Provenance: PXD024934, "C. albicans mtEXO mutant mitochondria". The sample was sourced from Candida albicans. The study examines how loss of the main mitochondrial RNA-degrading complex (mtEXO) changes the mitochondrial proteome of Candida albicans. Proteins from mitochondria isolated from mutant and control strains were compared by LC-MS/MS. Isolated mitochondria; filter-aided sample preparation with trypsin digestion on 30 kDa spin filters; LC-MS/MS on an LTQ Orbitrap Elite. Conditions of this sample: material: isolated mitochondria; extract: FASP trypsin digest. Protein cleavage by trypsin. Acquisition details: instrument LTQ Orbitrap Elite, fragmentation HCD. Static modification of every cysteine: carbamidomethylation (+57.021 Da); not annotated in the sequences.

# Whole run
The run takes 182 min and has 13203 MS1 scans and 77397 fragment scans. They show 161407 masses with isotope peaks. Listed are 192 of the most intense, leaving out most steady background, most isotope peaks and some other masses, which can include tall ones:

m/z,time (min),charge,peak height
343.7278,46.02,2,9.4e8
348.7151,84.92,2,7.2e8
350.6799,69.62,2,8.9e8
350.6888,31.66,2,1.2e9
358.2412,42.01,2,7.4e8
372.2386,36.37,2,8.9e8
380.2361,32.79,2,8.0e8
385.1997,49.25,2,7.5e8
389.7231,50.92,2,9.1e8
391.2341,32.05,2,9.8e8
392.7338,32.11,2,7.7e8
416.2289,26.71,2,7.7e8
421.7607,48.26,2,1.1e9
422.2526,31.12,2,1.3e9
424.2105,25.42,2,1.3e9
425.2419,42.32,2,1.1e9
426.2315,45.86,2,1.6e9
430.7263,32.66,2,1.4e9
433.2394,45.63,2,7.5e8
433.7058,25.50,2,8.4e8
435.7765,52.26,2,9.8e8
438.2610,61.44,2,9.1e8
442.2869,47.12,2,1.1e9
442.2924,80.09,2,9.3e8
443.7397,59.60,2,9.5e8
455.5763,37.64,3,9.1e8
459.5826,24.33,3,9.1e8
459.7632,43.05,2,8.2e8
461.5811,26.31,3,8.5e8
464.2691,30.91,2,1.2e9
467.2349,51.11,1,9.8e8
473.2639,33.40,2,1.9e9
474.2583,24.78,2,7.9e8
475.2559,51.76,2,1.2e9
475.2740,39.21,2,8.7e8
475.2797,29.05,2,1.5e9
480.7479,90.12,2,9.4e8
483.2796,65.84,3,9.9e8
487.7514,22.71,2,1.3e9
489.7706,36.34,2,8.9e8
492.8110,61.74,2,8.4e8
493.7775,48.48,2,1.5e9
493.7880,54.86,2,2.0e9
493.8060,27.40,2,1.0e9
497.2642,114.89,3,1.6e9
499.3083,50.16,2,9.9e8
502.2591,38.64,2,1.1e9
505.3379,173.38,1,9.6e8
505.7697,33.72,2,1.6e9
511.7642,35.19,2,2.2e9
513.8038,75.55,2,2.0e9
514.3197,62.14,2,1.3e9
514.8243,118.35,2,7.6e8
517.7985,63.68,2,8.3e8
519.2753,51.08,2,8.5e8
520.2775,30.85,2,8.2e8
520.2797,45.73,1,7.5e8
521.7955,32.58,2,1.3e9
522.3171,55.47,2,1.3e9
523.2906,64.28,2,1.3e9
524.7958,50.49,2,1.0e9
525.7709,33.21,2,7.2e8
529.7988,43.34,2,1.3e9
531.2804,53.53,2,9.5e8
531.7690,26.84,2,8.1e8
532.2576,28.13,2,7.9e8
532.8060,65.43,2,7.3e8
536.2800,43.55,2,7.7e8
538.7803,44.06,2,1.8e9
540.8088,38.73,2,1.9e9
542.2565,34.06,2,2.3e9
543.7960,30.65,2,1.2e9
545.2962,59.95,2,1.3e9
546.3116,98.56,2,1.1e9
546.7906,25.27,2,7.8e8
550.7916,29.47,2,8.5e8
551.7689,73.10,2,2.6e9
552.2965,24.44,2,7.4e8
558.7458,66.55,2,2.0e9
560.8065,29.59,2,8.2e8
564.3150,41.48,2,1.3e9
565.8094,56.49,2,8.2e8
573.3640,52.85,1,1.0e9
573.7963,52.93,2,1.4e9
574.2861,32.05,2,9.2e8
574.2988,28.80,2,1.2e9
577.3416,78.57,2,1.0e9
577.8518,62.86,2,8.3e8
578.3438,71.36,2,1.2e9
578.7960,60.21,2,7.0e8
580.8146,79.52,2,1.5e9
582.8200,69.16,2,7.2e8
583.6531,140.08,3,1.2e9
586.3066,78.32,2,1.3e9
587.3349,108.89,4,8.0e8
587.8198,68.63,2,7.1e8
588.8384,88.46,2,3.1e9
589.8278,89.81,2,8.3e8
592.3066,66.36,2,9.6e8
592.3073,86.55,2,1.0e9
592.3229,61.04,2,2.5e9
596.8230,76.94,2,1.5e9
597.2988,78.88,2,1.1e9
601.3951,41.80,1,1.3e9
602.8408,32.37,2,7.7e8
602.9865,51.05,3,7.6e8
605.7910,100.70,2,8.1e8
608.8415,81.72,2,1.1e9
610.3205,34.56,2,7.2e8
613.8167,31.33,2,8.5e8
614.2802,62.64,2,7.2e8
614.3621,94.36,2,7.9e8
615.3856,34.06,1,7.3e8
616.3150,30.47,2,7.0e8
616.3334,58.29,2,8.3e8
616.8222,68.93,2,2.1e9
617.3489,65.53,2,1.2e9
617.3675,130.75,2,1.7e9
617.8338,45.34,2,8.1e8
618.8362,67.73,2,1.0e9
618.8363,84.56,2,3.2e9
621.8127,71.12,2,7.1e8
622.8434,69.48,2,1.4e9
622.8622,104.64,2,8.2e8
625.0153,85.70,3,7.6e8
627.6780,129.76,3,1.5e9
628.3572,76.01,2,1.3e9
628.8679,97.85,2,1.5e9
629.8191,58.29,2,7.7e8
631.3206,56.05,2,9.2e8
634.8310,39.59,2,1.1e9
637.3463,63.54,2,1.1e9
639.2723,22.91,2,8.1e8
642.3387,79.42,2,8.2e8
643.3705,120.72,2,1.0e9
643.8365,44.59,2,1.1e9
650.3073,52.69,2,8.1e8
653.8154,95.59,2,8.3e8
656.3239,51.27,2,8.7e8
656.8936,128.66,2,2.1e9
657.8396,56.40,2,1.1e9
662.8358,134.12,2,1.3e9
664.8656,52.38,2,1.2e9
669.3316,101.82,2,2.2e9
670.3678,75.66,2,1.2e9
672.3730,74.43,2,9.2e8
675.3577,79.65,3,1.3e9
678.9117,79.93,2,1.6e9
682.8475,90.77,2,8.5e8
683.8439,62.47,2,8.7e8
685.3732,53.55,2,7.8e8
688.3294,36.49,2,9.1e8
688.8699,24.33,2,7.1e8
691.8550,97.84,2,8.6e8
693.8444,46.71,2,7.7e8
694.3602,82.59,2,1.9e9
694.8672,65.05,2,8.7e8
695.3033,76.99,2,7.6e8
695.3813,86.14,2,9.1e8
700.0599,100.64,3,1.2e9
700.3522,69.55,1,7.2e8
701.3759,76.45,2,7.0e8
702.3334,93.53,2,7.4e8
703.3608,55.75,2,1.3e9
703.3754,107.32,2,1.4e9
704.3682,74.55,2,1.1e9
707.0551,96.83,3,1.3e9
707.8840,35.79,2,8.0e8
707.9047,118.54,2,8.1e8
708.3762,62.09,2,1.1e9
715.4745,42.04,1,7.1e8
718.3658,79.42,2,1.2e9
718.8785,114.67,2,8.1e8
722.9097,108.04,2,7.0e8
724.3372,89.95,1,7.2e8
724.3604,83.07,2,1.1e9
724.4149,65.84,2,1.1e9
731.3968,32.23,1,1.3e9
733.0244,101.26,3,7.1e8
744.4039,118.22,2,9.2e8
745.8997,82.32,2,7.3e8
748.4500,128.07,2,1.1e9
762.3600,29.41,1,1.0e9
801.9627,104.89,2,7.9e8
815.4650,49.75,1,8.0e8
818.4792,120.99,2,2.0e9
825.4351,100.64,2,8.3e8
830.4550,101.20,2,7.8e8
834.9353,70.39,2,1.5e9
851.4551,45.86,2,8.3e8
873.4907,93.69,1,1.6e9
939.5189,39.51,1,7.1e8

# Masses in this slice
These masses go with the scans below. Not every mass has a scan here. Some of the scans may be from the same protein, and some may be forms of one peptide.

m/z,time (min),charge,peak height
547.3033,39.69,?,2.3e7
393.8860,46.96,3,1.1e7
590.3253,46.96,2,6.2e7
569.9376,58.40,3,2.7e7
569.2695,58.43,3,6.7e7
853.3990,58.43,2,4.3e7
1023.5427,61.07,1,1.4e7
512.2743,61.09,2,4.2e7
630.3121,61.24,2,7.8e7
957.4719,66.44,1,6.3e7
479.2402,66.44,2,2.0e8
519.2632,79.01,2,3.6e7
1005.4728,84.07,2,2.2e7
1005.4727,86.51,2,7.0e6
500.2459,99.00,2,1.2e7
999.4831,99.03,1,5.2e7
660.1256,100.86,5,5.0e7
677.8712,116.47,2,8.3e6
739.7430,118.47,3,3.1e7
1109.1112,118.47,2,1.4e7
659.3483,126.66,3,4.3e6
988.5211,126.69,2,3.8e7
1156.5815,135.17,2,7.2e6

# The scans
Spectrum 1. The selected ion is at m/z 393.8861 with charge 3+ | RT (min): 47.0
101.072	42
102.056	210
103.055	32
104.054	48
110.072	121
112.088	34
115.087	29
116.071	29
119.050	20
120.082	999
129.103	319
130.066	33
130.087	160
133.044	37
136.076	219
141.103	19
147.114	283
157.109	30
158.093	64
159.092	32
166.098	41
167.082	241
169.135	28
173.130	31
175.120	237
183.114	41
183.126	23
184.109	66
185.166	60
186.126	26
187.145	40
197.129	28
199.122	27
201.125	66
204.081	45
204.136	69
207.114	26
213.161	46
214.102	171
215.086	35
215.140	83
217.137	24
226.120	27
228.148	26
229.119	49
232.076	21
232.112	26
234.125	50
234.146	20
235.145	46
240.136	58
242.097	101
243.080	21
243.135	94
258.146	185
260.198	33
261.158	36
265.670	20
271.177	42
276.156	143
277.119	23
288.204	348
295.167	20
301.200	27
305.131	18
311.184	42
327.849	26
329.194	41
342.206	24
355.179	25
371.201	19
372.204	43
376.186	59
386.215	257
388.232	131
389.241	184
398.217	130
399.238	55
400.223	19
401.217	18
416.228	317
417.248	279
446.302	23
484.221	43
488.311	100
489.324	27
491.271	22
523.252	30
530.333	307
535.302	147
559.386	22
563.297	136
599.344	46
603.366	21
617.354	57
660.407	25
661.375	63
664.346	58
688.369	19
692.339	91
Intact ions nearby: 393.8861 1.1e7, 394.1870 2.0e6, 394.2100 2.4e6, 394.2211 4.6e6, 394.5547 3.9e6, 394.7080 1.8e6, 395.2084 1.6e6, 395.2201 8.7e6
Putative IDs:
1. RATSFEVLEK - 0.99
Ions assigned: 102.056 is imm(E), 112.088 is imm(R-NH3), 120.082 is imm(F), 129.103 is y1-H2O, 130.087 is y1-NH3, 147.114 is y1, 228.148 is b2, 258.146 is y2-H2O, 276.156 is y2, 301.200 is a3, 311.184 is b3-H2O, 329.194 is b3, 342.206 is EVL internal, 376.186 is FEV internal, 388.232 is a4, 389.241 is y3, 398.217 is b4-H2O, 416.228 is b4, 488.311 is y4, 535.302 is a5, 563.297 is b5, 599.344 is y5-H2O, 617.354 is y5, 664.346 is a6, 692.339 is b6

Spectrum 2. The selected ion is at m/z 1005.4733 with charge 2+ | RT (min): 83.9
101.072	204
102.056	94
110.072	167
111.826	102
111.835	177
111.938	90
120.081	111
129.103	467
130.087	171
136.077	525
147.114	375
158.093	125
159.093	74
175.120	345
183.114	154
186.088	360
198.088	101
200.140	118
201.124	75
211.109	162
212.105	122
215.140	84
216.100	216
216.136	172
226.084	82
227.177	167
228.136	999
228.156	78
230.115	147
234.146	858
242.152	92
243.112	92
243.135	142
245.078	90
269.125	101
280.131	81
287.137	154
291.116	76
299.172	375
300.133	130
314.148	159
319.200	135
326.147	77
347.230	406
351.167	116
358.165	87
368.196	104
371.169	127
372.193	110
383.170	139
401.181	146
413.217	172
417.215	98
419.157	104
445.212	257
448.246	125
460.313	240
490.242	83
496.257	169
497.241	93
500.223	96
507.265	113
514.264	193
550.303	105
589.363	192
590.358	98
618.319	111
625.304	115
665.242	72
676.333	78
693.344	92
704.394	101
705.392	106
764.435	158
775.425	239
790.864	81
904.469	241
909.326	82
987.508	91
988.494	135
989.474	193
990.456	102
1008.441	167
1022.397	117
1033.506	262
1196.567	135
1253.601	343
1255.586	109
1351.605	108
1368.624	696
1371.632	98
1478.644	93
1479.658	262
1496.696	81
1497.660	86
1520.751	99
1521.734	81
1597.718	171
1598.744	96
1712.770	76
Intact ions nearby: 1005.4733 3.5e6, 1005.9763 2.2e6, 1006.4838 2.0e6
Putative IDs:
1. INANTQN[+0.9840]GYEEADELISK - 0.99
Ions assigned: 101.072 is imm(Q), 102.056 is imm(E), 129.103 is y1-H2O, 130.087 is y1-NH3, 136.077 is imm(Y), 147.114 is y1, 158.093 is NA-CO internal, 183.114 is IS-H2O internal, 186.088 is NA internal, 198.088 is NT-H2O internal, 200.140 is a2, 201.124 is IS internal, 211.109 is b2-NH3, 212.105 is TQ-H2O internal, 215.140 is EL-CO internal, 216.100 is NT internal, 216.136 is y2-H2O, 227.177 is LI internal, 228.136 is b2, 230.115 is TQ internal, 234.146 is y2, 243.135 is EL internal, 245.078 is DE internal, 269.125 is ANT-H2O internal, 287.137 is ANT internal, 299.172 is b3, 300.133 is NAN internal, 347.230 is y3, 358.165 is DEL internal, 401.181 is NANT internal, 413.217 is b4, 460.313 is y4, 496.257 is b5-H2O, 497.241 is b5-NH3, 514.264 is b5, 589.363 is y5, 625.304 is b6-NH3, 704.394 is y6, 775.425 is y7, 790.864 is y14-NH3^2+, 904.469 is y8, 1033.506 is y9, 1196.567 is y10, 1253.601 is y11, 1351.605 is y12-NH3, 1368.624 is y12, 1479.658 is y13-NH3, 1496.696 is y13, 1597.718 is y14

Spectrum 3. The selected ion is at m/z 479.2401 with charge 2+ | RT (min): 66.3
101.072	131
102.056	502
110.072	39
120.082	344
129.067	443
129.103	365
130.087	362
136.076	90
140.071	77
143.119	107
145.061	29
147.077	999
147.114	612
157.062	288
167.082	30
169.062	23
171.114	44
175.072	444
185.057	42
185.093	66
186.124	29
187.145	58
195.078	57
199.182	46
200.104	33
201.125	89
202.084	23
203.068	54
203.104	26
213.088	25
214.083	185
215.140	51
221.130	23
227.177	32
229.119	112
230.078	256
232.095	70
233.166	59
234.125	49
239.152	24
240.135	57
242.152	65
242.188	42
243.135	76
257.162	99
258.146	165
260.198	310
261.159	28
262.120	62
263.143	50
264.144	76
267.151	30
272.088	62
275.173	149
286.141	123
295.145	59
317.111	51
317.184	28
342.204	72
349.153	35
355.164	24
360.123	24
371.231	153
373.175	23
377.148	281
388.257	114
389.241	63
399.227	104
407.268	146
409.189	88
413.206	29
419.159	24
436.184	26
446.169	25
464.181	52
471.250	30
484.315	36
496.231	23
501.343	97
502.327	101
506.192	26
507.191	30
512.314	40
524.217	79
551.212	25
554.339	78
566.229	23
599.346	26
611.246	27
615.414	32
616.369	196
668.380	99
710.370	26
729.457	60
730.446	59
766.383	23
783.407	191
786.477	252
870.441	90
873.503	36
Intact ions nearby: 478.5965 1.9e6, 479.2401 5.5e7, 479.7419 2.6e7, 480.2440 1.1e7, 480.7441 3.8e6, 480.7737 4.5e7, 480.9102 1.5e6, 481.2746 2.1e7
Putative IDs:
1. SSDNFFIK - 0.99
Ions assigned: 120.082 is imm(F), 129.103 is y1-H2O, 130.087 is y1-NH3, 147.077 is a2, 147.114 is y1, 157.062 is b2-H2O, 175.072 is b2, 242.188 is y2-H2O, 260.198 is y2, 272.088 is b3-H2O, 317.111 is SDN internal, 377.148 is DNF internal, 407.268 is y3, 409.189 is NFF internal, 464.181 is SDNF internal, 524.217 is DNFF internal, 551.212 is b5, 554.339 is y4, 668.380 is y5, 766.383 is y6-NH3, 783.407 is y6, 870.441 is y7

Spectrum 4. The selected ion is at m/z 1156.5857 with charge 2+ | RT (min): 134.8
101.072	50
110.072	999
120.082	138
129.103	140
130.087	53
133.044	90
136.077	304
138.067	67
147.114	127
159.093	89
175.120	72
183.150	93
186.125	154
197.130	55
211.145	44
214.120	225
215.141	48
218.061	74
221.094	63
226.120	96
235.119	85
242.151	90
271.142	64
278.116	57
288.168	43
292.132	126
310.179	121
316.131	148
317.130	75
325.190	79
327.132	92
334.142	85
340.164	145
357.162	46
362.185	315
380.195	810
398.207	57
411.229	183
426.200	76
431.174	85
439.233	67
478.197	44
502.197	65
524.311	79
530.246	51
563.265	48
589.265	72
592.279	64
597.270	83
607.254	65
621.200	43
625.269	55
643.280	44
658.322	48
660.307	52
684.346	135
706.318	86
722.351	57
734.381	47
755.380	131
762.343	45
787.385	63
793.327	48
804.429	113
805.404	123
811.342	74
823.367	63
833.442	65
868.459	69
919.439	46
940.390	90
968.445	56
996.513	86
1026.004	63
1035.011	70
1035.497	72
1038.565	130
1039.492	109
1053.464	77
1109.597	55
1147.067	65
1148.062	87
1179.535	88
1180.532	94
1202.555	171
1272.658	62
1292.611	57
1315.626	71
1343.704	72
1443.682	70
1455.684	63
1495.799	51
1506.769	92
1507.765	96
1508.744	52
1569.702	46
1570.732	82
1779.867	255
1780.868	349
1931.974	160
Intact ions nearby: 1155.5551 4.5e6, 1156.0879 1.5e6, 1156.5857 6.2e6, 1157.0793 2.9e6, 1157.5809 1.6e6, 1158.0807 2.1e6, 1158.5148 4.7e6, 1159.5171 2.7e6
Putative IDs:
1. ELHPDNVYAYIQLACITYK via the M+1 peak - 0.99
Ions assigned: 101.072 is imm(Q), 110.072 is imm(H), 129.103 is y1-H2O, 130.087 is y1-NH3, 133.044 is imm(C(cam)), 136.077 is imm(Y), 147.114 is y1, 186.125 is NV-CO internal, 214.120 is NV internal, 215.141 is a2, 235.119 is HP internal, 242.151 is IQ internal, 310.179 is y2, 327.132 is PDN internal, 362.185 is b3-H2O, 380.195 is b3, 411.229 is y3, 426.200 is PDNV internal, 524.311 is y4, 589.265 is PDNVY internal, 592.279 is b5, 658.322 is b11^2+, 684.346 is y5, 706.318 is b6, 722.351 is b12^2+, 755.380 is y6, 787.385 is b7-H2O, 805.404 is b14-H2O^2+, 868.459 is y7, 968.445 is b8, 996.513 is y8, 1026.004 is y17-H2O^2+, 1035.011 is y17^2+, 1039.492 is b9, 1109.597 is y9, 1147.067 is p-H2O^2+, 1202.555 is b10, 1272.658 is y10, 1315.626 is b11, 1343.704 is y11, 1443.682 is b12, 1506.769 is y12, 1507.765 is y12 isotope, 1931.974 is y16

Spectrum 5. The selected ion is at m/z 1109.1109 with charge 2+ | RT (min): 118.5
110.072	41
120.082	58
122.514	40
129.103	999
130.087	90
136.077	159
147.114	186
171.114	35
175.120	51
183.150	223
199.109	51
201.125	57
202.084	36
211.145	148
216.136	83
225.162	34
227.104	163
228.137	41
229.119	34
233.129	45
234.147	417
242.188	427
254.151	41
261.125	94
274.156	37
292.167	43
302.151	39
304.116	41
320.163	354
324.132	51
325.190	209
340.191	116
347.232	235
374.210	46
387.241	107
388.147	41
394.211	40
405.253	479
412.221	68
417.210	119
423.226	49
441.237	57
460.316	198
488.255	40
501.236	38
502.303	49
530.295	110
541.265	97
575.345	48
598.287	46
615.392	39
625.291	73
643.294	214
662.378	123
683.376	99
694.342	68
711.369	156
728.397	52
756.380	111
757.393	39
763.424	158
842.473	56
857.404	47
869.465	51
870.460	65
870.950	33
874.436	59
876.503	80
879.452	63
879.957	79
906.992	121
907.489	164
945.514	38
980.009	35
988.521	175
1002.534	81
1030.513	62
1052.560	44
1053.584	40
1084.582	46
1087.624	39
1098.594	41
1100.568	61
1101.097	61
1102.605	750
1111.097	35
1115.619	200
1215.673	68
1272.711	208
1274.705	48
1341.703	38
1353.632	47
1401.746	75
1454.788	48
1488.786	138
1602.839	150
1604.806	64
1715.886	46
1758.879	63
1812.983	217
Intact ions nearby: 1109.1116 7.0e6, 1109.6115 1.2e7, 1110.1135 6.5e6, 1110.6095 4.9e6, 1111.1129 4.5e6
Putative IDs:
1. IKYPINSEGLPELTSDIISK - 0.99
Ions assigned: 129.103 is y1-H2O, 130.087 is y1-NH3, 136.077 is imm(Y), 147.114 is y1, 171.114 is GL internal, 183.150 is PI-CO internal, 199.109 is PE-CO internal, 201.125 is IS internal, 202.084 is NS internal, 211.145 is PI internal, 216.136 is y2-H2O, 225.162 is b2-NH3, 227.104 is PE internal, 228.137 is IN internal, 229.119 is DI internal, 233.129 is YP-CO internal, 234.147 is y2, 242.188 is b2, 261.125 is YP internal, 292.167 is KY internal, 304.116 is TSD internal, 325.190 is PIN internal, 340.191 is LPE internal, 347.232 is y3, 374.210 is YPI internal, 387.241 is b3-H2O, 388.147 is NSEG internal, 405.253 is b3, 412.221 is PINS internal, 441.237 is PELT internal, 460.316 is y4, 488.255 is YPIN internal, 502.303 is b4, 541.265 is PINSE internal, 575.345 is y5, 598.287 is PINSEG internal, 615.392 is b5, 643.294 is PELTSD internal, 662.378 is y6, 763.424 is y7, 870.460 is b16-H2O^2+, 870.950 is b16-NH3^2+, 876.503 is y8, 879.452 is b16^2+, 879.957 is b16^2+ isotope, 906.992 is y17^2+, 907.489 is y17^2+ isotope, 945.514 is b8, 980.009 is y18-NH3^2+, 988.521 is y18^2+, 1002.534 is b9, 1052.560 is y19^2+, 1084.582 is y10-H2O, 1087.624 is a10, 1098.594 is b10-NH3, 1102.605 is y10, 1115.619 is b10, 1215.673 is y11, 1272.711 is y12, 1341.703 is b12, 1401.746 is y13, 1454.788 is b13, 1488.786 is y14, 1602.839 is y15, 1715.886 is y16, 1812.983 is y17

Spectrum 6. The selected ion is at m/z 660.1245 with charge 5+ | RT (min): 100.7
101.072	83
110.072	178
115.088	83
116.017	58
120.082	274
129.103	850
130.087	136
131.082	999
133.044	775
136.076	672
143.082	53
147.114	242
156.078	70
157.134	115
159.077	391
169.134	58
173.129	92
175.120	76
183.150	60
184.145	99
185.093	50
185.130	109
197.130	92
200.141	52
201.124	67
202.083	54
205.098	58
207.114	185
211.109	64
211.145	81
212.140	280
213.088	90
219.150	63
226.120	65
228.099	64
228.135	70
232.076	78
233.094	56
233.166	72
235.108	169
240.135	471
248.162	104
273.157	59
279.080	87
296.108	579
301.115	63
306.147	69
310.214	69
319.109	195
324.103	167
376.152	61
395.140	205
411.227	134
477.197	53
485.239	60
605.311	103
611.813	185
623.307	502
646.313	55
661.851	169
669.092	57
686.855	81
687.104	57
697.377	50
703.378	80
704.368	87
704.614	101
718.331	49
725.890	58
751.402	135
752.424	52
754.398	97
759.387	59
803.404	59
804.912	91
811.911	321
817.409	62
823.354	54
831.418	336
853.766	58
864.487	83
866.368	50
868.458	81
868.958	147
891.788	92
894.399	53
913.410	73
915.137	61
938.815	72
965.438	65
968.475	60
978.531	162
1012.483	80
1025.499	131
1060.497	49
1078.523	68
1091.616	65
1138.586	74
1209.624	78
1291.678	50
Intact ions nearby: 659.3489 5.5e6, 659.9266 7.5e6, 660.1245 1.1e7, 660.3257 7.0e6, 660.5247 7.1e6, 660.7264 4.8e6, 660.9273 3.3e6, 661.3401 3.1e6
Putative IDs:
1. SACYAALDDHENVIKDTTEAINLKPDYTK via the M+1 peak - 0.85
2. SACYAALDDHEN[+0.9840]VIKDTTEAINLKPDYTK - 0.10
Ions assigned (top candidate): 110.072 is imm(H), 129.103 is y1-H2O, 130.087 is y1-NH3, 131.082 is a2, 133.044 is imm(C(cam)), 136.076 is imm(Y), 147.114 is y1, 159.077 is b2, 248.162 is y2, 306.147 is YAA internal, 319.109 is b3, 376.152 is PDY internal, 395.140 is ACY internal, 411.227 is y3, 477.197 is PDYT internal, 623.307 is y5, 751.402 is y6, 804.912 is y14^2+, 853.766 is y22^3+, 864.487 is y7, 868.958 is y15^2+, 915.137 is y24^3+, 938.815 is y25^3+, 978.531 is y8, 1091.616 is y9

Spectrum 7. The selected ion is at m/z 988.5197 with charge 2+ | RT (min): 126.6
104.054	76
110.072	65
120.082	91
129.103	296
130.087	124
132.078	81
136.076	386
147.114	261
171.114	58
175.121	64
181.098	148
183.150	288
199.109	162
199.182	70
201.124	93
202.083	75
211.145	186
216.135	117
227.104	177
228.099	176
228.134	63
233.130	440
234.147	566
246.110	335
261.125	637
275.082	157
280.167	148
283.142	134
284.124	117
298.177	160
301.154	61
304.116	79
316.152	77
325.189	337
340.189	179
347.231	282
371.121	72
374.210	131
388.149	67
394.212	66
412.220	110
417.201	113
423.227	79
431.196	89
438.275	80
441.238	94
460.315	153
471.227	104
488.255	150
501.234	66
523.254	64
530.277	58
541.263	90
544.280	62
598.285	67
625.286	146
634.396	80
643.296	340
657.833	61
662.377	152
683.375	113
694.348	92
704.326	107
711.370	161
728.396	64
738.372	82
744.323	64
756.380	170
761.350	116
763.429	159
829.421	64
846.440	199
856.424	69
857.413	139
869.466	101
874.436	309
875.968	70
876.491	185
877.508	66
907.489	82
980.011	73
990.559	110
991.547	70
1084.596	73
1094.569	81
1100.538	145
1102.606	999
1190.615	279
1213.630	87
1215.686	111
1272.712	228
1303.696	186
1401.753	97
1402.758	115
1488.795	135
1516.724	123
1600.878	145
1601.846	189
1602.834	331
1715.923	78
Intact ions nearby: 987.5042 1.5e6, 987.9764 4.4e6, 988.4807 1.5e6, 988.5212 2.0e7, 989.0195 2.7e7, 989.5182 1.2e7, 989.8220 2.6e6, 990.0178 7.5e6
Relative to scan 5, this peptide measures about 241.18 Da lighter. Shared peaks include scan 5's y6, y7, y10, y11, y12, y13, y14 and y15. Moved by the same mass: that scan's b4 to 261.125 (b2 here), b5 to 374.210 (b3 here), b8 to 704.326 (b6 here), b9 to 761.350 (b7 here), b10 to 874.436 (b8 here).
Putative IDs:
1. YPINSEGLPELTSDIISK - 0.98
Ions assigned: 129.103 is y1-H2O, 130.087 is y1-NH3, 136.076 is imm(Y), 147.114 is y1, 171.114 is GL internal, 183.150 is PI-CO internal, 199.109 is PE-CO internal, 201.124 is IS internal, 202.083 is NS internal, 211.145 is PI internal, 216.135 is y2-H2O, 227.104 is PE internal, 228.134 is IN internal, 233.130 is a2, 234.147 is y2, 261.125 is b2, 304.116 is TSD internal, 316.152 is SDI internal, 325.189 is PIN internal, 340.189 is LPE internal, 347.231 is y3, 374.210 is b3, 388.149 is NSEG internal, 412.220 is PINS internal, 417.201 is LTSD internal, 441.238 is PELT internal, 460.315 is y4, 471.227 is b4-NH3, 488.255 is b4, 541.263 is PINSE internal, 598.285 is PINSEG internal, 643.296 is PELTSD internal, 662.377 is y6, 704.326 is b6, 744.323 is b7-NH3, 761.350 is b7, 763.429 is y7, 846.440 is a8, 856.424 is b8-H2O, 857.413 is b8-NH3, 874.436 is b8, 980.011 is p-NH3^2+, 1084.596 is y10-H2O, 1100.538 is b10, 1102.606 is y10, 1213.630 is b11, 1215.686 is y11, 1272.712 is y12, 1401.753 is y13, 1402.758 is y13 isotope, 1488.795 is y14, 1516.724 is b14, 1602.834 is y15, 1715.923 is y16

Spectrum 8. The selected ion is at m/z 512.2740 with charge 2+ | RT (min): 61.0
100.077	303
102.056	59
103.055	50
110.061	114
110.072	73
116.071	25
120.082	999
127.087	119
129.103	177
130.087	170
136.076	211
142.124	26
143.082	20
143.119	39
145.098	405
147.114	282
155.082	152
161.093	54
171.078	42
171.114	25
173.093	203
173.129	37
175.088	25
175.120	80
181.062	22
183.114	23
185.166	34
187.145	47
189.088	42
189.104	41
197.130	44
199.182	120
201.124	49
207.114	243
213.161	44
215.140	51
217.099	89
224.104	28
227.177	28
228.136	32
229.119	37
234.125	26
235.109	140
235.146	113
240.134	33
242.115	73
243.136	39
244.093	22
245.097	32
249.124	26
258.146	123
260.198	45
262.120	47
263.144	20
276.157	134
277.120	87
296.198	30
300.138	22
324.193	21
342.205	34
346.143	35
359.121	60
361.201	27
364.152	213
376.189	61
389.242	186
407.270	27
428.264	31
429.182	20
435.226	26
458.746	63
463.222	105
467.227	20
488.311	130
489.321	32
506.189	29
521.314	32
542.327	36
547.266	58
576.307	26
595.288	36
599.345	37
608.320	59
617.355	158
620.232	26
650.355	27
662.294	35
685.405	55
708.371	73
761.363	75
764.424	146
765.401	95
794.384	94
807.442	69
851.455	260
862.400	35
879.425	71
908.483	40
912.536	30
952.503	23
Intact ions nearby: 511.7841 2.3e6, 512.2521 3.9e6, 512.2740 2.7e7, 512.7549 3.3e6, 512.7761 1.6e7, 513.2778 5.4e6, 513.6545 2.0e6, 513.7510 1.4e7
Against scan 1, this peptide measures about 156.10 Da lighter. Shared peaks include that scan's y1, y2, y3, y4 and y5. Moved by the same mass: that scan's b3 to 173.093 (b2 here).
Putative IDs:
1. ATSFEVLEK - 0.99
Ions assigned: 102.056 is imm(E), 120.082 is imm(F), 129.103 is y1-H2O, 130.087 is y1-NH3, 145.098 is a2, 147.114 is y1, 155.082 is b2-H2O, 161.093 is TS-CO internal, 171.078 is TS-H2O internal, 173.093 is b2, 185.166 is VL-CO internal, 189.088 is TS internal, 201.124 is EV-CO internal, 207.114 is SF-CO internal, 213.161 is VL internal, 215.140 is LE-CO internal, 217.099 is SF-H2O internal, 229.119 is EV internal, 235.109 is SF internal, 242.115 is b3-H2O, 243.136 is LE internal, 249.124 is FE-CO internal, 258.146 is y2-H2O, 276.157 is y2, 277.120 is FE internal, 324.193 is EVL-H2O internal, 342.205 is EVL internal, 346.143 is SFE-H2O internal, 364.152 is SFE internal, 376.189 is FEV internal, 389.242 is y3, 463.222 is SFEV internal, 488.311 is y4, 599.345 is y5-H2O, 617.355 is y5, 764.424 is y6, 851.455 is y7, 952.503 is y8

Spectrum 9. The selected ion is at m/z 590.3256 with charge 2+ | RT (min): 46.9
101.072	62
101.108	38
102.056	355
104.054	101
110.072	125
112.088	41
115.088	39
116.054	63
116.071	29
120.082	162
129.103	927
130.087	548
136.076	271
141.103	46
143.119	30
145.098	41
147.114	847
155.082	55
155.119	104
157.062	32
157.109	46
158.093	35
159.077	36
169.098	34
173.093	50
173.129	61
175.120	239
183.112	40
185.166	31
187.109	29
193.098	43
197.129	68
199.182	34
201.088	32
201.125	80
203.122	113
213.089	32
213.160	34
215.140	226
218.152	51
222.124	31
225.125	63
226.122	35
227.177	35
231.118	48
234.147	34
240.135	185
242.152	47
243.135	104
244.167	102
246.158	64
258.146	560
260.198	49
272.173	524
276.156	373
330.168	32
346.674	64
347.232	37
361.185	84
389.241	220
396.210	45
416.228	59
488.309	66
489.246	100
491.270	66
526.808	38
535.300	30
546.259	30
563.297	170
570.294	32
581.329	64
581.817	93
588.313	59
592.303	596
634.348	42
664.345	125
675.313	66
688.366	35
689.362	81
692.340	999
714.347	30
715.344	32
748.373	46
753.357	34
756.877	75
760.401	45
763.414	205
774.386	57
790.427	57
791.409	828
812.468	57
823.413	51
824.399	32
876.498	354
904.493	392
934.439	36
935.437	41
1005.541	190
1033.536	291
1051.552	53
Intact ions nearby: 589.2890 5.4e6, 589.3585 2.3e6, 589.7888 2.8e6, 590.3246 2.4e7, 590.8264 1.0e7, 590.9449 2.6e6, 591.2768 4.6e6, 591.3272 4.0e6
Same neutral mass as scan 1, in a different charge state and at about the same time. Recurring here: scan 1's b4, b5, b6, y1, y2, y3 and y4.
Putative IDs:
1. RATSFEVLEK - 0.99
Ions assigned: 101.108 is imm(K), 102.056 is imm(E), 112.088 is imm(R-NH3), 120.082 is imm(F), 129.103 is y1-H2O, 130.087 is y1-NH3, 145.098 is AT-CO internal, 147.114 is y1, 155.082 is AT-H2O internal, 173.093 is AT internal, 185.166 is VL-CO internal, 213.160 is VL internal, 215.140 is LE-CO internal, 225.125 is LE-H2O internal, 243.135 is LE internal, 258.146 is y2-H2O, 276.156 is y2, 346.674 is b6^2+, 389.241 is y3, 396.210 is b7^2+, 416.228 is b4, 488.309 is y4, 535.300 is a5, 563.297 is b5, 581.817 is p-NH3^2+, 664.345 is a6, 675.313 is b6-NH3, 692.340 is b6, 763.414 is a7, 774.386 is b7-NH3, 791.409 is b7, 876.498 is a8, 904.493 is b8, 1005.541 is a9, 1033.536 is b9

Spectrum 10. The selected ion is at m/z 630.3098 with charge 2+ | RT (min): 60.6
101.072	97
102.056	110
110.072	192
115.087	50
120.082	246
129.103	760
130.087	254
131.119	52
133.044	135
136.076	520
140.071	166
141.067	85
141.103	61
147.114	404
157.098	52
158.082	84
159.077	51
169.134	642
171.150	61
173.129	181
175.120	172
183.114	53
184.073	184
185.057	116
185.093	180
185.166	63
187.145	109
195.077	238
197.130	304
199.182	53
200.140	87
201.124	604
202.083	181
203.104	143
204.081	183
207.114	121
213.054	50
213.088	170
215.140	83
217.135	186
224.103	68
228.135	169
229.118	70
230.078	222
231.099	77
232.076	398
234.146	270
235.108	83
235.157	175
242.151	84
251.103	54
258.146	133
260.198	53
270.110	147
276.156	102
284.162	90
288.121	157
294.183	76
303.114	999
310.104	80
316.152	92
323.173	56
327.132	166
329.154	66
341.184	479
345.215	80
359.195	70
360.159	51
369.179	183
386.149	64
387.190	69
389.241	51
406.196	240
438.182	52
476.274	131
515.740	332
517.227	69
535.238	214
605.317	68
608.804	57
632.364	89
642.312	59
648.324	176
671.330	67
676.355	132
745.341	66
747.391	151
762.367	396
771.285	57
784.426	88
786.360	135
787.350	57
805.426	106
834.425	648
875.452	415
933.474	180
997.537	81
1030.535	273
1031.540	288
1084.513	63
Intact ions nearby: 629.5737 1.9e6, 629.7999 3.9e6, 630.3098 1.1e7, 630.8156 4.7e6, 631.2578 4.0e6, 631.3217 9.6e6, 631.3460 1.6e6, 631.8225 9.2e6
Putative IDs:
1. NDPVSAAESIEK - 0.99
Ions assigned: 102.056 is imm(E), 129.103 is y1-H2O, 130.087 is y1-NH3, 147.114 is y1, 202.083 is a2, 213.054 is b2-NH3, 230.078 is b2, 258.146 is y2-H2O, 276.156 is y2, 310.104 is b3-NH3, 327.132 is b3, 389.241 is y3, 476.274 is y4, 605.317 is y5, 676.355 is y6, 747.391 is y7, 834.425 is y8

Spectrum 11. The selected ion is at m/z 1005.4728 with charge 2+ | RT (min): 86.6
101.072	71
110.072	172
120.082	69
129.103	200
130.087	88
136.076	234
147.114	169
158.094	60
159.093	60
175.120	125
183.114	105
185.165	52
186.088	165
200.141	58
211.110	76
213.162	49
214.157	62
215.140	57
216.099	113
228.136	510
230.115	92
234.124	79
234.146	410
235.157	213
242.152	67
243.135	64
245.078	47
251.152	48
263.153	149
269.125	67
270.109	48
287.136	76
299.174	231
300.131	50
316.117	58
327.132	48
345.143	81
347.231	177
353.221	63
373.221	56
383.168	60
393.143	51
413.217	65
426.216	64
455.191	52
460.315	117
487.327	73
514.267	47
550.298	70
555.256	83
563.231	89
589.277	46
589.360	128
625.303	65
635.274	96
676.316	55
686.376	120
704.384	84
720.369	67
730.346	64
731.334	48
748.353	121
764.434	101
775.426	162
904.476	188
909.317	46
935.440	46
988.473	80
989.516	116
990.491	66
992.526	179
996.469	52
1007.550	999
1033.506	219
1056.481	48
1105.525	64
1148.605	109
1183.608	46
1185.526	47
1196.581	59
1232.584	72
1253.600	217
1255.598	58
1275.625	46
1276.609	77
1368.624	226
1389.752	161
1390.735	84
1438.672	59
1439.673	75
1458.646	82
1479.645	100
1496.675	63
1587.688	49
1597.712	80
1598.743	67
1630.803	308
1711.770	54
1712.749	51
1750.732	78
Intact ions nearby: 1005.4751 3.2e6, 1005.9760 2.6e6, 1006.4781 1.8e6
Same precursor as scan 2, but 3 min later. Shared peaks include scan 2's y6, y7, y8, y9, y10, y11, y12 and y13.
Putative IDs:
1. INANTQN[+0.9840]GYEEADELISK - 0.99
Ions assigned: 101.072 is imm(Q), 129.103 is y1-H2O, 130.087 is y1-NH3, 136.076 is imm(Y), 147.114 is y1, 200.141 is a2, 211.110 is b2-NH3, 228.136 is b2, 234.146 is y2, 269.125 is ANT-H2O internal, 287.136 is ANT internal, 299.174 is b3, 300.131 is NAN internal, 316.117 is EAD internal, 327.132 is TQN[+0.9840]-H2O internal, 345.143 is TQN[+0.9840] internal, 347.231 is y3, 413.217 is b4, 460.315 is y4, 514.267 is b5, 589.360 is y5, 625.303 is b6-NH3, 686.376 is y6-H2O, 704.384 is y6, 775.426 is y7, 904.476 is y8, 996.469 is p-H2O^2+, 1033.506 is y9, 1196.581 is y10, 1253.600 is y11, 1368.624 is y12, 1479.645 is y13-NH3, 1496.675 is y13, 1711.770 is y15

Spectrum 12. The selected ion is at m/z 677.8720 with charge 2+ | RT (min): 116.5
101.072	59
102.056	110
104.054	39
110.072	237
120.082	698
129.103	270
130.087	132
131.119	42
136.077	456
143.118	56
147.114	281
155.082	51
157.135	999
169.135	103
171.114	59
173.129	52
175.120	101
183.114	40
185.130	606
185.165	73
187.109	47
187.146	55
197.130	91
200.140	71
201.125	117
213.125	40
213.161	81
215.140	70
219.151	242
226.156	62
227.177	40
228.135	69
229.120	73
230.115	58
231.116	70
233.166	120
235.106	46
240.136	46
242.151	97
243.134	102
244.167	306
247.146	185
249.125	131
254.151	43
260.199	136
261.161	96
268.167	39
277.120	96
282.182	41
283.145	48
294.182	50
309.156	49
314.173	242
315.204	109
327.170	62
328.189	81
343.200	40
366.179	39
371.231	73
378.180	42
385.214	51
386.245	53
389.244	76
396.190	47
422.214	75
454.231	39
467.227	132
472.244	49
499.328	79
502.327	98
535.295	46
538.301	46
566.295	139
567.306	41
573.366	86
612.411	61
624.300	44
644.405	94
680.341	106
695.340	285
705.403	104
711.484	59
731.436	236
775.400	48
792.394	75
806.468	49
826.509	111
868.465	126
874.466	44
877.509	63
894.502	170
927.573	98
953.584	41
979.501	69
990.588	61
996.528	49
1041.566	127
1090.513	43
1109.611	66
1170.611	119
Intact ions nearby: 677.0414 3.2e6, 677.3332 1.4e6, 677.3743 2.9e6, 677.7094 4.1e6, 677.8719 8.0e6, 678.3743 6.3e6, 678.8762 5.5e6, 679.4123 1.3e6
Putative IDs:
1. AIEFYSAALELK - 0.99
Ions assigned: 102.056 is imm(E), 120.082 is imm(F), 129.103 is y1-H2O, 130.087 is y1-NH3, 136.077 is imm(Y), 147.114 is y1, 157.135 is a2, 185.130 is b2, 215.140 is IE-CO internal, 230.115 is SAA internal, 243.134 is IE internal, 249.125 is EF-CO internal, 260.199 is y2, 277.120 is EF internal, 314.173 is b3, 343.200 is SAAL internal, 371.231 is y3-H2O, 385.214 is AALE internal, 389.244 is y3, 502.327 is y4, 573.366 is y5, 624.300 is b5, 644.405 is y6, 731.436 is y7, 894.502 is y8, 1041.566 is y9, 1170.611 is y10
Further peaks fit a co-eluting peptide: DLTHVEPPSNIDVILAAPK [z=3] - 229.120 is b2, 244.167 is y2, 315.204 is y3, 386.245 is y4, 467.227 is b4, 499.328 is y5, 566.295 is b5, 612.411 is y6, 695.340 is b6, 711.484 is y7, 792.394 is b7, 826.509 is y8

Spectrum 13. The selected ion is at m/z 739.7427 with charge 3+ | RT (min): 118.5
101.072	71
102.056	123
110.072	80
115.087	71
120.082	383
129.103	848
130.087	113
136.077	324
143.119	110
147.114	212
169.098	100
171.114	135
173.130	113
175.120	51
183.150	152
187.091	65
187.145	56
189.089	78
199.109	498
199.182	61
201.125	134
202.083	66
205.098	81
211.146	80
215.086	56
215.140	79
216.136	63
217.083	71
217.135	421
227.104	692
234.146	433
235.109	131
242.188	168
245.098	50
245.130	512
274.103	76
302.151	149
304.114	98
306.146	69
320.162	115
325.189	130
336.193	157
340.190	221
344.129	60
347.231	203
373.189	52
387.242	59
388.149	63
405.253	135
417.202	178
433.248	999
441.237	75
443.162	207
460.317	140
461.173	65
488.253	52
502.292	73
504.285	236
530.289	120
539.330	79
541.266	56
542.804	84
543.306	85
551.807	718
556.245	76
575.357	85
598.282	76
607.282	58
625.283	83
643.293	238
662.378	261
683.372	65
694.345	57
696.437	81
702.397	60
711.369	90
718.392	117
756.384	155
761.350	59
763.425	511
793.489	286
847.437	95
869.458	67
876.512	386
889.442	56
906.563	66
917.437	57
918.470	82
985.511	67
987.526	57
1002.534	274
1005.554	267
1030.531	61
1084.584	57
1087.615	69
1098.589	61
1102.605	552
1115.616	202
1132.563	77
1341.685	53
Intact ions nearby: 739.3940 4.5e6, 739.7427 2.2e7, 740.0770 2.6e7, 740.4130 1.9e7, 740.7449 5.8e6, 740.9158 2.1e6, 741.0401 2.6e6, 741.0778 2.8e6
Same neutral mass as scan 5, at another charge and at about the same time. Recurring here: scan 5's y1, y2, y3, y4, y6, y7, y8 and y10.
Putative IDs:
1. IKYPINSEGLPELTSDIISK - 0.99
Ions assigned: 102.056 is imm(E), 129.103 is y1-H2O, 130.087 is y1-NH3, 136.077 is imm(Y), 147.114 is y1, 216.136 is y2-H2O, 234.146 is y2, 242.188 is b2, 274.103 is SEG internal, 304.114 is TSD internal, 325.189 is PIN internal, 340.190 is LPE internal, 347.231 is y3, 387.242 is b3-H2O, 388.149 is NSEG internal, 405.253 is b3, 417.202 is LTSD internal, 441.237 is PELT internal, 460.317 is y4, 488.253 is YPIN internal, 541.266 is PINSE internal, 542.804 is y10-H2O^2+, 543.306 is y10-H2O^2+ isotope, 551.807 is y10^2+, 643.293 is PELTSD internal, 662.378 is y6, 763.425 is y7, 876.512 is y8, 985.511 is b9-NH3, 1002.534 is b9, 1005.554 is y9, 1087.615 is a10, 1098.589 is b10-NH3, 1102.605 is y10, 1115.616 is b10

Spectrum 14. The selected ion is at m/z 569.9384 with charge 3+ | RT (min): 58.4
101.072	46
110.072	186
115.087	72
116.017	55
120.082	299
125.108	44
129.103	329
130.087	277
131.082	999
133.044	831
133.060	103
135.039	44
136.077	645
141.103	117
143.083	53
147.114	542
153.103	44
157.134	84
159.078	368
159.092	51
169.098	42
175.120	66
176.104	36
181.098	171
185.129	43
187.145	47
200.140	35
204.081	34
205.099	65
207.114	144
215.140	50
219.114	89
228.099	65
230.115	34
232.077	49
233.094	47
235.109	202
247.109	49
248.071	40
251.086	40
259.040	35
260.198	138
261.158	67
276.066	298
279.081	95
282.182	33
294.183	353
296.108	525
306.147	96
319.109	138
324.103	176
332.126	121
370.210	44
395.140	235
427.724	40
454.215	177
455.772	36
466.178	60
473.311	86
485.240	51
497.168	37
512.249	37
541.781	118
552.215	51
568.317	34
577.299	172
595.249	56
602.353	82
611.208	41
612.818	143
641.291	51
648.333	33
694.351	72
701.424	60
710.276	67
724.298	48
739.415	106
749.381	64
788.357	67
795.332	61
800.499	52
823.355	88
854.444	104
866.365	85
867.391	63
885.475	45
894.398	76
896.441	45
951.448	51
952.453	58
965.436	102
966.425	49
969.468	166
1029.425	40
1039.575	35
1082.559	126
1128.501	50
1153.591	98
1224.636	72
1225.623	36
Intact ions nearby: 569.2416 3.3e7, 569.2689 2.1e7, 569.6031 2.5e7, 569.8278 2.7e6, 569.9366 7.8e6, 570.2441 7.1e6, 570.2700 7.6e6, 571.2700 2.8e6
Putative IDs:
1. SACYAALDDHENVIK via the M+2 peak - 0.99
Ions assigned: 110.072 is imm(H), 115.087 is AA-CO internal, 129.103 is y1-H2O, 130.087 is y1-NH3, 131.082 is a2, 133.044 is imm(C(cam)), 136.077 is imm(Y), 143.083 is AA internal, 147.114 is y1, 157.134 is AL-CO internal, 159.078 is b2, 185.129 is AL internal, 204.081 is AC-CO internal, 207.114 is YA-CO internal, 232.077 is AC internal, 235.109 is YA internal, 260.198 is y2, 296.108 is CY-CO internal, 306.147 is YAA internal, 319.109 is b3, 324.103 is CY internal, 370.210 is y6^2+, 395.140 is ACY internal, 427.724 is y7^2+, 466.178 is ACYA internal, 473.311 is y4, 485.240 is y8^2+, 497.168 is DDHE internal, 541.781 is y9^2+, 577.299 is y10^2+, 602.353 is y5, 612.818 is y11^2+, 694.351 is y12^2+, 739.415 is y6, 854.444 is y7, 969.468 is y8, 1082.559 is y9, 1153.591 is y10, 1224.636 is y11

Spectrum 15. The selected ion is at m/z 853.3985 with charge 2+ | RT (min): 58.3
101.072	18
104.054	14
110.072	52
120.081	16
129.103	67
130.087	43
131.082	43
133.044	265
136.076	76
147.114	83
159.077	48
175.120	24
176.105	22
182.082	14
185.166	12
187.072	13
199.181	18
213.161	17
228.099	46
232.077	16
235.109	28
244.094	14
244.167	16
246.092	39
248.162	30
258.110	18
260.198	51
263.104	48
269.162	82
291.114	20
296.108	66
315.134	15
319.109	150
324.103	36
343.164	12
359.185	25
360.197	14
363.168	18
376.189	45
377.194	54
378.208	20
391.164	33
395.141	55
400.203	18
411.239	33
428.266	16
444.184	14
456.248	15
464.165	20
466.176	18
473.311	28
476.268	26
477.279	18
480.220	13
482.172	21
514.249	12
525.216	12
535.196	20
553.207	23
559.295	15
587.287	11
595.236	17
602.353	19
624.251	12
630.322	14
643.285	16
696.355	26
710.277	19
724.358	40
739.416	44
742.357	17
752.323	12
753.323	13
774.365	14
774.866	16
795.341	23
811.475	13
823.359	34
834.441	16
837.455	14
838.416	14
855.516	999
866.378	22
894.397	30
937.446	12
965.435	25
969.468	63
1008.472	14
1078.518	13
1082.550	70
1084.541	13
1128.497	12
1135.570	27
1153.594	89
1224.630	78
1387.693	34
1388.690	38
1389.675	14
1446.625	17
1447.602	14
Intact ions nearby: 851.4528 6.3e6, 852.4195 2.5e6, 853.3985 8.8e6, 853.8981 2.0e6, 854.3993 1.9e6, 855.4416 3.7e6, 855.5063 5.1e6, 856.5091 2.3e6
Putative IDs:
1. SACYAALDDHENVIK - 0.99
Ions assigned: 110.072 is imm(H), 129.103 is y1-H2O, 130.087 is y1-NH3, 131.082 is a2, 133.044 is imm(C(cam)), 136.076 is imm(Y), 147.114 is y1, 159.077 is b2, 260.198 is y2, 291.114 is a3, 319.109 is b3, 343.164 is ENV internal, 395.141 is ACY internal, 456.248 is ENVI internal, 464.165 is b4-H2O, 466.176 is ACYA internal, 473.311 is y4, 480.220 is HENV internal, 482.172 is b4, 525.216 is a5, 535.196 is b5-H2O, 553.207 is b5, 602.353 is y5, 624.251 is b6, 739.416 is y6, 774.365 is y13^2+, 774.866 is y13^2+ isotope, 969.468 is y8, 1082.550 is y9, 1135.570 is y10-H2O, 1153.594 is y10, 1224.630 is y11, 1387.693 is y12, 1388.690 is y12 isotope

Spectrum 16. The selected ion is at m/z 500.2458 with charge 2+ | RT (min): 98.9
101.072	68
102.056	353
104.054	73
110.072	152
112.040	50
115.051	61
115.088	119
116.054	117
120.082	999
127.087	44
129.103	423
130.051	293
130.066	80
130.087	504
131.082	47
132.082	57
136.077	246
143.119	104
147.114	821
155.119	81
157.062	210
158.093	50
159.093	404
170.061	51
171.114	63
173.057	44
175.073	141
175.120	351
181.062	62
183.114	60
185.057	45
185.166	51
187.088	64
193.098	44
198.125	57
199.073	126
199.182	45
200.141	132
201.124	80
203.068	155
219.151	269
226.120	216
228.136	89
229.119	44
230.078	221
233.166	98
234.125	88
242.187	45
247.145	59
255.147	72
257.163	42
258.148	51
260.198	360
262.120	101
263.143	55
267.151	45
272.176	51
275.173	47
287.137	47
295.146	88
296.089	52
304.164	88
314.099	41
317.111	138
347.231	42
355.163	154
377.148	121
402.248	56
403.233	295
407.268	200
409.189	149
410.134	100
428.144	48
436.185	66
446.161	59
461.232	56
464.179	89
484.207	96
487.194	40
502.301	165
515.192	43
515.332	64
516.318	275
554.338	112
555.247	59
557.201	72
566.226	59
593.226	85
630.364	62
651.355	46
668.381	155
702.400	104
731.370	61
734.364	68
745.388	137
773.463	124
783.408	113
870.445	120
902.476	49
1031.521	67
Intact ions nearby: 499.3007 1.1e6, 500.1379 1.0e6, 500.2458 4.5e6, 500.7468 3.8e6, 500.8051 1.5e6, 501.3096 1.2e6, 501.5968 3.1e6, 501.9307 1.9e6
Against scan 3, this peptide measures about 42.01 Da heavier. The peaks in common include that scan's y1, y2, y3, y4, y5, y6 and y7. Shifted by that mass: that scan's b5 to 593.226.
Putative IDs:
1. [+42.0106]-SSDNFFIK - 0.99
Ions assigned: 102.056 is a1, 120.082 is imm(F), 129.103 is y1-H2O, 130.051 is b1, 130.087 is y1-NH3, 147.114 is y1, 199.073 is b2-H2O, 242.187 is y2-H2O, 260.198 is y2, 314.099 is b3-H2O, 317.111 is SDN internal, 377.148 is DNF internal, 407.268 is y3, 409.189 is NFF internal, 428.144 is b4-H2O, 464.179 is SDNF internal, 554.338 is y4, 593.226 is b5, 651.355 is y5-NH3, 668.381 is y5, 783.408 is y6, 870.445 is y7

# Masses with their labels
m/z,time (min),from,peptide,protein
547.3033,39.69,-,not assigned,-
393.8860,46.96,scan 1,RATSFEVLEK,TOM70
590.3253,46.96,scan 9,RATSFEVLEK,TOM70
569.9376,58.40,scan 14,SACYAALDDHENVIK via the M+2 peak,TOM70
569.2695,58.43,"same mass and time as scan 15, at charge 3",SACYAALDDHENVIK,TOM70
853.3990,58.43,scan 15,SACYAALDDHENVIK,TOM70
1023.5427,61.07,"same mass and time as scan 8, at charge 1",ATSFEVLEK,TOM70
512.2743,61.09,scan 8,ATSFEVLEK,TOM70
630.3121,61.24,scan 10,NDPVSAAESIEK,TOM70
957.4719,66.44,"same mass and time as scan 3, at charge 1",SSDNFFIK,TOM70
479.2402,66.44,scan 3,SSDNFFIK,TOM70
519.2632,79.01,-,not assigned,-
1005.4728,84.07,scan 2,INANTQN[+0.9840]GYEEADELISK,TOM70
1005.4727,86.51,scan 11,INANTQN[+0.9840]GYEEADELISK,TOM70
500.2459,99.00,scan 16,[+42.0106]-SSDNFFIK,TOM70
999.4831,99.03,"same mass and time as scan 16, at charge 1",[+42.0106]-SSDNFFIK,TOM70
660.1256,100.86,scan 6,SACYAALDDHENVIKDTTEAINLKPDYTK via the M+1 peak,TOM70
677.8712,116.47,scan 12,AIEFYSAALELK,TOM70
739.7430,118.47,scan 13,IKYPINSEGLPELTSDIISK,TOM70
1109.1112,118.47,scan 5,IKYPINSEGLPELTSDIISK,TOM70
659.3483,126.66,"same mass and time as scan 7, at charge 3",YPINSEGLPELTSDIISK,TOM70
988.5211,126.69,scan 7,YPINSEGLPELTSDIISK,TOM70
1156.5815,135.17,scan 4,ELHPDNVYAYIQLACITYK via the M+1 peak,TOM70

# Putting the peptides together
- Scans 1, 2, 3, 4, 5, 6, 7, 8, 9, 10, 11, 12, 13, 14, 15 and 16: 11 peptides of Protein channel (TOM70, Q59LZ5). These scans cover residues 2-9, 110-129, 158-169, 179-207, 212-221, 309-326, 360-371 and 441-459 of its 629 residues.